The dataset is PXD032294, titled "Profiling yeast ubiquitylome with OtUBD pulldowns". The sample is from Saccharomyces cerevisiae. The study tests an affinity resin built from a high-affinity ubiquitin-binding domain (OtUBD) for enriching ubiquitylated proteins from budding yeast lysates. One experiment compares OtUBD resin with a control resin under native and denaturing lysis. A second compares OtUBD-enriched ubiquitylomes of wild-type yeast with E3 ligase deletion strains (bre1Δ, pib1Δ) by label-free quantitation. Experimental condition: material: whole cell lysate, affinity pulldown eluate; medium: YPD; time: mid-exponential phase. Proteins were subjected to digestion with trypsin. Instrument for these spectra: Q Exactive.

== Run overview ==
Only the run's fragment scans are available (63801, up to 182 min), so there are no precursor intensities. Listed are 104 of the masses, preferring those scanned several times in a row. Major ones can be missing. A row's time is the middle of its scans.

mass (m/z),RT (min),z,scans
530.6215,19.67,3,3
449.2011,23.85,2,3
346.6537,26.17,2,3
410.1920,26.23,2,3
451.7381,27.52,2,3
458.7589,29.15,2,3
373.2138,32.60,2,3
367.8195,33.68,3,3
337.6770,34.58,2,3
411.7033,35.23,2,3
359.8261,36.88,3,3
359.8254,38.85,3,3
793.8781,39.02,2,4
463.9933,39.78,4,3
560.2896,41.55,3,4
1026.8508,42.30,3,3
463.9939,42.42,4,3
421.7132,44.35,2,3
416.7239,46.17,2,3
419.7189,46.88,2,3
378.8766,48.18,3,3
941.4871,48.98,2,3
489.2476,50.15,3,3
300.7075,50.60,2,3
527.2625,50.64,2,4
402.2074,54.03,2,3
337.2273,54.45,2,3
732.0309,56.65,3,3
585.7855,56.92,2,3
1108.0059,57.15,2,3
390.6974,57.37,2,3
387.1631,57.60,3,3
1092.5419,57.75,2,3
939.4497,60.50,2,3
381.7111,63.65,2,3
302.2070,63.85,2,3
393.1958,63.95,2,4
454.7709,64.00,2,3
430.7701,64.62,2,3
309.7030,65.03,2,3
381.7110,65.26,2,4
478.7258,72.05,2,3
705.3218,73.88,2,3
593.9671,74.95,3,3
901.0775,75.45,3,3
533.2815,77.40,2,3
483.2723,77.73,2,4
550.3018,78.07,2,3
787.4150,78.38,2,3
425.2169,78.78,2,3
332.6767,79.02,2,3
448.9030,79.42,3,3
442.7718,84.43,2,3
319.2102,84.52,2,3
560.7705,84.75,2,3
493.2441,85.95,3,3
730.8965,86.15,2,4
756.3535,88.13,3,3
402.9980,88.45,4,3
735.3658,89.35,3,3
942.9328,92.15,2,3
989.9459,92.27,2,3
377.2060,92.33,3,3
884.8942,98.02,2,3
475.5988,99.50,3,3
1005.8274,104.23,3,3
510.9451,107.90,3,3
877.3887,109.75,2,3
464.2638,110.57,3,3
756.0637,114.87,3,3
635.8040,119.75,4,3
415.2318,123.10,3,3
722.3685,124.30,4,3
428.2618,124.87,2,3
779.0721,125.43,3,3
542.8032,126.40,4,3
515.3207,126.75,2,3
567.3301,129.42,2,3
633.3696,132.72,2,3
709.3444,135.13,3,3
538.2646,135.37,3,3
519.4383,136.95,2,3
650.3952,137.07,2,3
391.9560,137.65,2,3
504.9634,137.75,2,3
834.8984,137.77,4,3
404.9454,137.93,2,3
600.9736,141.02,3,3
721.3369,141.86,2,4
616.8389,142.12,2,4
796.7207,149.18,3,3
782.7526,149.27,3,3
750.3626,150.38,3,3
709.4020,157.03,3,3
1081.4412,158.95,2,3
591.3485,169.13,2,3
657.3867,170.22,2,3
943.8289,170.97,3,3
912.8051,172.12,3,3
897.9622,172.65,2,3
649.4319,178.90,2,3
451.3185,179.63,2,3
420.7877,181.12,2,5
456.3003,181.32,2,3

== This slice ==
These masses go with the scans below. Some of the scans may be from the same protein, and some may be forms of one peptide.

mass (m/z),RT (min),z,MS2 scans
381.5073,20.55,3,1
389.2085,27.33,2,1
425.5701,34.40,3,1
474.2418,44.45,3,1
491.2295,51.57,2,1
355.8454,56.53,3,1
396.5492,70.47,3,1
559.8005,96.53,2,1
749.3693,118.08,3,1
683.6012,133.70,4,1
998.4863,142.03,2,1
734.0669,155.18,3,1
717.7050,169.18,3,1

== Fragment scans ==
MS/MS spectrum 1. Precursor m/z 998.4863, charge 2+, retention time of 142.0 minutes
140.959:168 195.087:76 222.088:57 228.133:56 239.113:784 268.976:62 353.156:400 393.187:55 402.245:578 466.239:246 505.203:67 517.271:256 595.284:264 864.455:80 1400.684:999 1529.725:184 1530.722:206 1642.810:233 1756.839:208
Annotated peaks: nothing assigned
Likeliest peptide: none found

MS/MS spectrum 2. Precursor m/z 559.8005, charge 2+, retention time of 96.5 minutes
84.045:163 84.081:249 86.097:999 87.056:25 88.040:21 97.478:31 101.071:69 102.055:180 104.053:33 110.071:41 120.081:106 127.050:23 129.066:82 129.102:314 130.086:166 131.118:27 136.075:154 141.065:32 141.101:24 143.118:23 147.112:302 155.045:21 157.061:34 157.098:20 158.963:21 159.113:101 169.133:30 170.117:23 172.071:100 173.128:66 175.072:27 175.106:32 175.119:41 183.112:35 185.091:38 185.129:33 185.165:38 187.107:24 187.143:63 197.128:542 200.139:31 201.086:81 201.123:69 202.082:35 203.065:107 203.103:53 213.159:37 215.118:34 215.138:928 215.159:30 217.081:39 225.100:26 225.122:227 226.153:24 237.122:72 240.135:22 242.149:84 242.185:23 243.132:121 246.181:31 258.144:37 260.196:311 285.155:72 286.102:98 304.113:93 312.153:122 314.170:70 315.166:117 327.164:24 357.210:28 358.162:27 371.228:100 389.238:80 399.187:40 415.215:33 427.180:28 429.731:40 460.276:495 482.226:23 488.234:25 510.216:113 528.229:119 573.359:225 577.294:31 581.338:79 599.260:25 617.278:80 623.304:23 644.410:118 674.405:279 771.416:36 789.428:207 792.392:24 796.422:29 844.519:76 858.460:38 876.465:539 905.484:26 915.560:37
Annotated peaks:
84.045  E-H2O immonium
84.081  K-NH3 immonium
86.097  L/I immonium
88.040  D immonium
102.055  a1
129.102  y1-H2O
130.086  y1-NH3
147.112  y1
173.128  internal LS-CO
175.072  internal SD-CO
183.112  internal LS-H2O
185.129  internal IA
201.086  internal AE
201.123  internal LS
203.065  internal SD
215.138  a2
217.081  internal DT
225.122  b2-H2O
242.185  y2-H2O
243.132  b2
260.196  y2
286.102  internal SDT-H2O
304.113  internal SDT
312.153  b3-H2O
314.170  internal IAE
371.228  y3-H2O
389.238  y3
415.215  internal TIAE
427.180  b4-H2O
429.731  y8-H2O 2+
460.276  y4
528.229  b5-H2O
573.359  y5
674.405  y6
771.416  y7-H2O
789.428  y7
858.460  y8-H2O
876.465  y8
Likeliest peptide: ELSDTIAELK - very strong
Protein: Peroxisomal membrane protein PEX14 (PEX14, P53112)

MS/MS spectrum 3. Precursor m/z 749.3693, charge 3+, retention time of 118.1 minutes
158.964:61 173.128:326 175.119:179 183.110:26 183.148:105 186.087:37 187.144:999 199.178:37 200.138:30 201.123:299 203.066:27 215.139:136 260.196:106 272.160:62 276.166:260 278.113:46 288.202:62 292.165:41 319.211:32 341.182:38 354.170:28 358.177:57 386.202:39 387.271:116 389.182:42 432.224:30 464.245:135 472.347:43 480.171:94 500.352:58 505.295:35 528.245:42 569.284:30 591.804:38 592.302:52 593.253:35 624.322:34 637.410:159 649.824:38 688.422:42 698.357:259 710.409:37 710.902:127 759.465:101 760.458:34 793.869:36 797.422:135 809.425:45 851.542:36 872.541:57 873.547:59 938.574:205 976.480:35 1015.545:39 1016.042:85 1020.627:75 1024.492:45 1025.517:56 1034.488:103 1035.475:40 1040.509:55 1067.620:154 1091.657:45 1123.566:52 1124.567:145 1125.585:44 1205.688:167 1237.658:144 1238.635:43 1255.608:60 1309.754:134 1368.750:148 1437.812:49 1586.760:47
Annotated peaks:
173.128  a2
175.119  y1
183.110  b2-H2O
201.123  b2
272.160  b3
276.166  y2
358.177  internal PIM(ox)
386.202  b4
528.245  y4
698.357  y6
797.422  y7
1040.509  y9
1255.608  y11
1586.760  y14-CH4SO
Likeliest peptide: SLANPIM(ox)TFSQNEVGLHDTR - very strong
Protein: Membrane protein PTM1 (PTM1, P32857)

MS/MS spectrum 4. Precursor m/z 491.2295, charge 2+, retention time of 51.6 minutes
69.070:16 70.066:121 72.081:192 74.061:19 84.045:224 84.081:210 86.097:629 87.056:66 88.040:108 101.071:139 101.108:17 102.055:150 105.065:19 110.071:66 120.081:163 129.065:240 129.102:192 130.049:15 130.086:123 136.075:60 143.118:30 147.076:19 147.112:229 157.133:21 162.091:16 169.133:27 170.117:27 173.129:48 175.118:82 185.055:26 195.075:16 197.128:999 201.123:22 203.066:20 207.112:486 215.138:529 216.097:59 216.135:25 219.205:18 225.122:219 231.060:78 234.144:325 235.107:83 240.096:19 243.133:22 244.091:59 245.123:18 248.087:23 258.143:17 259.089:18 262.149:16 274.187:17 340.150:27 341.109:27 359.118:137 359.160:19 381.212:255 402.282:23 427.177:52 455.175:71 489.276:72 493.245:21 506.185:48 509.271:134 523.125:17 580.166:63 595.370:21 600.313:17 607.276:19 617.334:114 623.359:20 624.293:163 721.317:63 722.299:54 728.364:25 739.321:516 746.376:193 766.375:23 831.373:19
Annotated peaks:
84.045  E-H2O immonium
84.081  K-NH3 immonium
86.097  L/I immonium
88.040  D immonium
101.071  Q immonium
101.108  K immonium
102.055  a1
120.081  F immonium
129.102  y1-H2O
130.086  y1-NH3
147.112  y1
203.066  internal DD-CO
207.112  internal FS-CO
215.138  a2
216.097  internal DQ-CO
216.135  y2-H2O
225.122  b2-H2O
231.060  internal DD
234.144  y2
235.107  internal FS
243.133  b2
244.091  internal DQ
340.150  b3-H2O
359.118  internal DDQ
381.212  y3
455.175  b4-H2O
506.185  internal DDQF
509.271  y4
607.276  y5-NH3
624.293  y5
721.317  y6-H2O
722.299  y6-NH3
739.321  y6
Likeliest peptide: EIDDQFSK - very strong
Protein: Peroxisomal membrane protein PEX14 (PEX14, P53112)

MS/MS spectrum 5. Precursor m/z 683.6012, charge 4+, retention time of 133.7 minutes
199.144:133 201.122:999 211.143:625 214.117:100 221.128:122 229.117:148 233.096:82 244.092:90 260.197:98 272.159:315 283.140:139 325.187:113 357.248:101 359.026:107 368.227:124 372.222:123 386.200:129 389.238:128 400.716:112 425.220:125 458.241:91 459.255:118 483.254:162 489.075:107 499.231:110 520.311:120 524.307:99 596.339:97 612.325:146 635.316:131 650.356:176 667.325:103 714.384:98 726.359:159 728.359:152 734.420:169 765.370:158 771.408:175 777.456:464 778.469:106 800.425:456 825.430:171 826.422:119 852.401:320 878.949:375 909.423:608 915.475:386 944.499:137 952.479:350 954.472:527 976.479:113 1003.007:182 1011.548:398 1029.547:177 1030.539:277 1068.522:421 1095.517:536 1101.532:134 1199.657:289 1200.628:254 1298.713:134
Against scan 3, the neutral mass is about 485.29 Da heavier. Shared peaks include scan 3's b2, b3 and b4.
Annotated peaks:
201.122  b2
211.143  internal PI
229.117  internal EV
233.096  internal MT
244.092  internal NE
260.197  y2
272.159  b3
283.140  internal ANP
325.187  internal NPI
357.248  y3
386.200  b4
389.238  y6 2+
483.254  b5
520.311  y4
596.339  b6
635.316  y16 3+
714.384  y12 2+
771.408  y13 2+
777.456  y6
826.422  y14-H2O 2+
878.949  y15 2+
952.479  y16 2+
1003.007  y17 2+
1011.548  y8-H2O
1029.547  y8
1068.522  y18 2+
1199.657  y10
1298.713  y11
Likeliest peptide: SLANPIMTFSQNEVGLHDTRYPIK - very strong
Protein: Membrane protein PTM1 (PTM1, P32857)

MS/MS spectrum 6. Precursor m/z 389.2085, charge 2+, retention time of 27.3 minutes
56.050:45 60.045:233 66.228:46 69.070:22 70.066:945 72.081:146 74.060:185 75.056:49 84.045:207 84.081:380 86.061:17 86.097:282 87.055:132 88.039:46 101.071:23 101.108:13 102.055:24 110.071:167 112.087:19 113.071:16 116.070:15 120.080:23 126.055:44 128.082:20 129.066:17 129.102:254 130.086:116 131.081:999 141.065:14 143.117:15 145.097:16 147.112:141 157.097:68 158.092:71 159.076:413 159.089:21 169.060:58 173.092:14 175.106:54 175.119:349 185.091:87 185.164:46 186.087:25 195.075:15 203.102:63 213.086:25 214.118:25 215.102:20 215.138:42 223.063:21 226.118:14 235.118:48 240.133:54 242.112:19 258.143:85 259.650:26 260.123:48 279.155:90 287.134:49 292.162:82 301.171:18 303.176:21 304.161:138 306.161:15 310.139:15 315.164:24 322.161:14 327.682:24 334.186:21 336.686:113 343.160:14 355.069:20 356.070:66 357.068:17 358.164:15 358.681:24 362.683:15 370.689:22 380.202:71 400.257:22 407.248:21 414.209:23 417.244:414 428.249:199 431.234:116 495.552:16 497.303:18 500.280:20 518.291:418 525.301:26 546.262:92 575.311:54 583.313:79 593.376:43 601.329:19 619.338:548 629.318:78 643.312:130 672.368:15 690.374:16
Annotated peaks:
60.045  a1
74.060  T immonium
84.045  E-H2O immonium
86.097  L/I immonium
102.055  E immonium
112.087  R-NH3 immonium
131.081  a2
141.065  b2-H2O
145.097  internal AT-CO
158.092  y1-NH3
159.076  b2
173.092  internal AT
175.106  internal TT-CO
175.119  y1
185.091  internal TT-H2O
203.102  internal TT
215.138  internal TL
242.112  b3-H2O
259.650  y4 2+
260.123  b3
287.134  y2-NH3
301.171  y5-H2O 2+
304.161  y2
336.686  y6-H2O 2+
343.160  b4-H2O
380.202  precursor-H2O 2+
417.244  y3
500.280  y4-H2O
518.291  y4
601.329  y5-H2O
619.338  y5
672.368  y6-H2O
690.374  y6
Likeliest peptide: SATTLER - very strong
Protein: Dihydroorotate dehydrogenase (fumarate) (URA1, P28272)

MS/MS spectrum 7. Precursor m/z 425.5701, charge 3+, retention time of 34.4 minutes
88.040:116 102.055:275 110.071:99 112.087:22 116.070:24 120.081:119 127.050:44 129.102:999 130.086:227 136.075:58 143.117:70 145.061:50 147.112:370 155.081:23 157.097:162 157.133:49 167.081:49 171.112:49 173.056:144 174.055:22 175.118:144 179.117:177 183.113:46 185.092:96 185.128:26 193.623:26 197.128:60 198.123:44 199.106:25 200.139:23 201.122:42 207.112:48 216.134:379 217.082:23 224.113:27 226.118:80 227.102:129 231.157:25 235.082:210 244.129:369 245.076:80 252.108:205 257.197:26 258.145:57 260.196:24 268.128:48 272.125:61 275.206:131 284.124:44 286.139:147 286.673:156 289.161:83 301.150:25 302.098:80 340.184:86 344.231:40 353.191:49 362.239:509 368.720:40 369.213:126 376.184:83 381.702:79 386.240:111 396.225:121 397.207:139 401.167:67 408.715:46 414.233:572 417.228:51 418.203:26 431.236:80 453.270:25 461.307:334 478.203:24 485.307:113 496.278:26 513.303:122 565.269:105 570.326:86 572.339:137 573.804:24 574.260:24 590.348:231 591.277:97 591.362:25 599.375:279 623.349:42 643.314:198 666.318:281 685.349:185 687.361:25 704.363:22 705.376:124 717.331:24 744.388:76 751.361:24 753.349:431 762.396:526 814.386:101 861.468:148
Annotated peaks:
88.040  D immonium
102.055  E immonium
129.102  y1-H2O
130.086  y1-NH3
143.117  internal GI-CO
145.061  internal DG-CO
147.112  y1
157.097  internal VG
171.112  internal GI
173.056  internal DG
199.106  b4-NH3 2+
216.134  a2
217.082  internal DE-CO
226.118  b2-H2O
227.102  b2-NH3
231.157  y4 2+
244.129  b2
245.076  internal DE
257.197  y2-H2O
272.125  internal VGD
275.206  y2
284.124  b3-NH3
286.139  internal DGI
286.673  y5-H2O 2+
301.150  b3
302.098  internal GDE
344.231  y3-H2O
353.191  y6 2+
362.239  y3
381.702  y7 2+
386.240  a4
396.225  b4-H2O
397.207  b4-NH3
401.167  internal VGDE
414.233  b4
431.236  y8 2+
461.307  y4
485.307  a5
496.278  b5-NH3
513.303  b5
570.326  b6
572.339  y5-H2O
573.804  y11 2+
590.348  y5
685.349  b7
687.361  y6-H2O
705.376  y6
744.388  y7-H2O
762.396  y7
814.386  b8
861.468  y8
Likeliest peptide: KDGIVGDEVSKK - very strong
Protein: Peroxisomal membrane protein PEX14 (PEX14, P53112)

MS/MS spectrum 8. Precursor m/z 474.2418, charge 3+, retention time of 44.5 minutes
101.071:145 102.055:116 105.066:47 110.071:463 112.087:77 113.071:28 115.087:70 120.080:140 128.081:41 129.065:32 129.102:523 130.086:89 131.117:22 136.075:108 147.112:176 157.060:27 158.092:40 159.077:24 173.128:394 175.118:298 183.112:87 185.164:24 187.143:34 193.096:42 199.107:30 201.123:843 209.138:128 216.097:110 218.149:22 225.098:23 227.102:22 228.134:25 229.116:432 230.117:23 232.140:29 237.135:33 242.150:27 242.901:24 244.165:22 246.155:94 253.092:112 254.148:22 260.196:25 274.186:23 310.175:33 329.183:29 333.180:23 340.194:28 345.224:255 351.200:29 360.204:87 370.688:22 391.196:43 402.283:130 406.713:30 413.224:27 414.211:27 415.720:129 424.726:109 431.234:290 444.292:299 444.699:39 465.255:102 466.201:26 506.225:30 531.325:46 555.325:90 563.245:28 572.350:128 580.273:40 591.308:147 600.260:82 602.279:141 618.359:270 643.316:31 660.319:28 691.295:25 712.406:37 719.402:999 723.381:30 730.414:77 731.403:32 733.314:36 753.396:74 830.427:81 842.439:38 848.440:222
Annotated peaks:
101.071  Q immonium
112.087  R-NH3 immonium
120.080  F immonium
158.092  y1-NH3
175.118  y1
246.155  y2
345.224  y3
391.196  b3
444.292  y4
506.225  b4
555.325  y5-NH3
563.245  b5
572.350  y5
712.406  y7-H2O
730.414  y7
Likeliest peptide: KFDN(deam)GQGTQVVAR - very strong
Protein: Cell division control protein 12 (CDC12, P32468)

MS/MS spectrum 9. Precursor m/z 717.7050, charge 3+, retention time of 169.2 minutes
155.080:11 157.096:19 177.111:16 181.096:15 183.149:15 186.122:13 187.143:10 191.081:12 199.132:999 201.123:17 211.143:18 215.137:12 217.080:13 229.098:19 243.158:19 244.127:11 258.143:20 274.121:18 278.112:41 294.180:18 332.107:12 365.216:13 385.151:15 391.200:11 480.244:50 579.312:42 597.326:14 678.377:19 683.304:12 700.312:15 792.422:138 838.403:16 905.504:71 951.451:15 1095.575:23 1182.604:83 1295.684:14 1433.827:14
Annotated peaks:
157.096  b2
258.143  b3
294.180  y2
332.107  internal TDD
365.216  y3
480.244  y4
579.312  y5
678.377  y6
792.422  y7
905.504  y8
1095.575  y9
1182.604  y10
1295.684  y11
Likeliest peptide: GVTDDTGPLLSW(kyn)INVVDAFK - strong
Protein: Cys-Gly metallodipeptidase DUG1 (DUG1, P43616)

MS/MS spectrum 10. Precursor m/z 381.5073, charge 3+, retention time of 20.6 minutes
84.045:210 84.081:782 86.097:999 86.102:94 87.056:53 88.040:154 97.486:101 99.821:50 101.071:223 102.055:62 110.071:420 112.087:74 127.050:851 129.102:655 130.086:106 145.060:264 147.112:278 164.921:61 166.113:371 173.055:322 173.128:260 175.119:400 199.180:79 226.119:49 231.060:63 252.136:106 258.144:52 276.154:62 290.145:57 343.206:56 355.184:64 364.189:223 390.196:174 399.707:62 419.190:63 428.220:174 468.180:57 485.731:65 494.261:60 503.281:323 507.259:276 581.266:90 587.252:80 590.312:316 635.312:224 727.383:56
Annotated peaks:
84.045  E-H2O immonium
84.081  K-NH3 immonium
86.097  L/I immonium
87.056  N immonium
88.040  D immonium
102.055  E immonium
110.071  H immonium
129.102  y1-H2O
130.086  y1-NH3
145.060  a2
147.112  y1
173.055  b2
231.060  internal DD
258.144  y2-H2O
276.154  y2
355.184  y6-H2O 2+
364.189  y6 2+
390.196  y3
399.707  y7 2+
428.220  y8 2+
485.731  y9 2+
503.281  y4
590.312  y5
Likeliest peptide: GDDGAHSINEK - very strong
Protein: Cys-Gly metallodipeptidase DUG1 (DUG1, P43616)

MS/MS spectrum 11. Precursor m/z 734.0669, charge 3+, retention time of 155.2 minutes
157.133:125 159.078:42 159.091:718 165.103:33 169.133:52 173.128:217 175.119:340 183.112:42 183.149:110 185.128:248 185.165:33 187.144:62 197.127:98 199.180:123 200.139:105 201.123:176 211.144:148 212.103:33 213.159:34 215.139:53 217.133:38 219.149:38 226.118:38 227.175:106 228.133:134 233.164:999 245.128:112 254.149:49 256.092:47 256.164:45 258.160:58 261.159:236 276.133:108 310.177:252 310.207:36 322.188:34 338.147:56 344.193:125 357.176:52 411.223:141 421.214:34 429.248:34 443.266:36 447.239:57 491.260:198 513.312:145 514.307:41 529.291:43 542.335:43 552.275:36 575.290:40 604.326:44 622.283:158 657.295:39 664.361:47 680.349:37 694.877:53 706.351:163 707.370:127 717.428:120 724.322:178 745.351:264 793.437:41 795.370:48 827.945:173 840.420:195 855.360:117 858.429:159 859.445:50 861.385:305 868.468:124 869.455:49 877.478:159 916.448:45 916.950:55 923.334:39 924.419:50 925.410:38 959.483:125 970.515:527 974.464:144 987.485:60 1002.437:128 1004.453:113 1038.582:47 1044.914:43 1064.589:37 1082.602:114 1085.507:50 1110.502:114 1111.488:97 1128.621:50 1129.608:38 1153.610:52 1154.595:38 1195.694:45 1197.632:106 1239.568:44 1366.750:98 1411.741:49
Annotated peaks:
159.091  W immonium
233.164  a2
261.159  b2
310.177  y2
411.223  y3
447.239  b3
529.291  internal WVSR
745.351  y6
827.945  y14 2+
840.420  y7-H2O
858.429  y7
877.478  y15 2+
959.483  y8
970.515  y16 2+
1128.621  b9
1411.741  y12
Likeliest peptide: FIWVSRPLELTIGNYTYK - very strong
Protein: Mitochondrial metalloendopeptidase OMA1 (OMA1, P36163)

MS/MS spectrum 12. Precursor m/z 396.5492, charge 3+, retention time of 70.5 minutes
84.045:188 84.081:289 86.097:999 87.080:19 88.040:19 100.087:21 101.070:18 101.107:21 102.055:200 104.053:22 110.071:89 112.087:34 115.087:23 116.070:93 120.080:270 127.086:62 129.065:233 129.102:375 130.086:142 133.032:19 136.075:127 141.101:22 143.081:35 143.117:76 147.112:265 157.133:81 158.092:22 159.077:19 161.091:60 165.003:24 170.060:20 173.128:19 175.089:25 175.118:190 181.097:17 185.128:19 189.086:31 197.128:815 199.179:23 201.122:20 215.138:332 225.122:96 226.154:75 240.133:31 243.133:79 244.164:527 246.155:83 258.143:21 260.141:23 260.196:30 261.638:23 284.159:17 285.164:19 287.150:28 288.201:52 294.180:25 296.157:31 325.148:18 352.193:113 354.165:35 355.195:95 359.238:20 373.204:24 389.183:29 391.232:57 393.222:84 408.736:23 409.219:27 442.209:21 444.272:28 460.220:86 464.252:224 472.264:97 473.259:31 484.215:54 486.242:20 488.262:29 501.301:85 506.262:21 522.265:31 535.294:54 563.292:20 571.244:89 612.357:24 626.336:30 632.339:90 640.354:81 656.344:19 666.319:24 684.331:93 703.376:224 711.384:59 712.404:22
Annotated peaks:
84.045  E-H2O immonium
84.081  K-NH3 immonium
86.097  L/I immonium
101.107  K immonium
102.055  a1
104.053  M immonium
129.102  y1-H2O
130.086  y1-NH3
147.112  y1
157.133  internal IA-CO
185.128  internal IA
215.138  a2
225.122  b2-H2O
226.154  y2-H2O
240.133  internal KE-H2O
243.133  b2
244.164  y2
258.143  internal KE
260.141  internal MK
352.193  y6 2+
354.165  b3-H2O
355.195  y3-H2O
373.204  y3
389.183  internal MKE
408.736  y7 2+
460.220  internal AMKE
464.252  y8-H2O 2+
473.259  y8 2+
501.301  y4
632.339  y5
703.376  y6
Likeliest peptide: EIEIAMKEPK - very strong
Protein: Peroxisomal membrane protein PEX14 (PEX14, P53112)

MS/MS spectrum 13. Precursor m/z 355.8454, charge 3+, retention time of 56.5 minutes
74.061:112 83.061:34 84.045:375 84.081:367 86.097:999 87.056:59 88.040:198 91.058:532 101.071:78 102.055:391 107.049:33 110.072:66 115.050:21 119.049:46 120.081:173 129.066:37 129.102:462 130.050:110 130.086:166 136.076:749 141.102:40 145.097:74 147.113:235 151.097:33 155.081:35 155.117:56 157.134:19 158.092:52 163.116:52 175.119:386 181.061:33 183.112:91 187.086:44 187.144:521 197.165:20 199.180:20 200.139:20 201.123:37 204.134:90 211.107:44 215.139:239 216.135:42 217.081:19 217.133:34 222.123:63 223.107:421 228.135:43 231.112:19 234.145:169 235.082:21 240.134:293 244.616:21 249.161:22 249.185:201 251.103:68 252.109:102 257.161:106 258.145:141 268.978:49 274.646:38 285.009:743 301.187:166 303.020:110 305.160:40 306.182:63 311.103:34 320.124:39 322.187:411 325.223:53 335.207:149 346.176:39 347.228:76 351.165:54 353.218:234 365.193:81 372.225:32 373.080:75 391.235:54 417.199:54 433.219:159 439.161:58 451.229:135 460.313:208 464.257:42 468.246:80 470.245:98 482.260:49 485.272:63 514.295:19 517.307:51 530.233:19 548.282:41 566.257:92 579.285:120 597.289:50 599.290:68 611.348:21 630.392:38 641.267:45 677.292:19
Annotated peaks:
84.045  E-H2O immonium
84.081  K-NH3 immonium
86.097  L/I immonium
88.040  D immonium
102.055  a1
120.081  F immonium
158.092  y1-NH3
175.119  y1
240.134  b2-H2O
258.145  b2
305.160  y2-NH3
322.187  y2
353.218  b3-H2O
433.219  y3-H2O
451.229  y3
482.260  b4-H2O
566.257  y4
597.289  b5-H2O
677.292  y5-H2O
Likeliest peptide: EKIEDEFR - very strong
Protein: Peroxisomal membrane protein PEX14 (PEX14, P53112)

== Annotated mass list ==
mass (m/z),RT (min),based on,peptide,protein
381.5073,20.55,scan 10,GDDGAHSINEK,DUG1
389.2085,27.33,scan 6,SATTLER,URA1
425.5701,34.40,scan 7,KDGIVGDEVSKK,PEX14
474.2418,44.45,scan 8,KFDN(deam)GQGTQVVAR,CDC12
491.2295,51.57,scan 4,EIDDQFSK,PEX14
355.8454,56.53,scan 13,EKIEDEFR,PEX14
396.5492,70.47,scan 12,EIEIAMKEPK,PEX14
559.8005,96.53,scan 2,ELSDTIAELK,PEX14
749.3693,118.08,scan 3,SLANPIM(ox)TFSQNEVGLHDTR,PTM1
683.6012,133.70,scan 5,SLANPIMTFSQNEVGLHDTRYPIK,PTM1
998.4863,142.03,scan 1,no label,-
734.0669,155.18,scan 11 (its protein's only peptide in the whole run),FIWVSRPLELTIGNYTYK,OMA1 (rests on one peptide)
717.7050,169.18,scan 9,GVTDDTGPLLSW(kyn)INVVDAFK,DUG1

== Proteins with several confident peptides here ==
- Scans 2, 4, 7, 12 and 13: 5 peptides of Peroxisomal membrane protein PEX14 (PEX14, P53112). These scans cover residues 46-67, 137-144, 169-178 and 189-196 of its 341 residues.
- Scans 3 and 5: 2 peptides of Membrane protein PTM1 (PTM1, P32857). These scans cover residues 134-157 of its 523 residues.
- Scans 9 and 10: 2 peptides of Cys-Gly metallodipeptidase DUG1 (DUG1, P43616). These scans cover residues 134-153 and 445-455 of its 481 residues.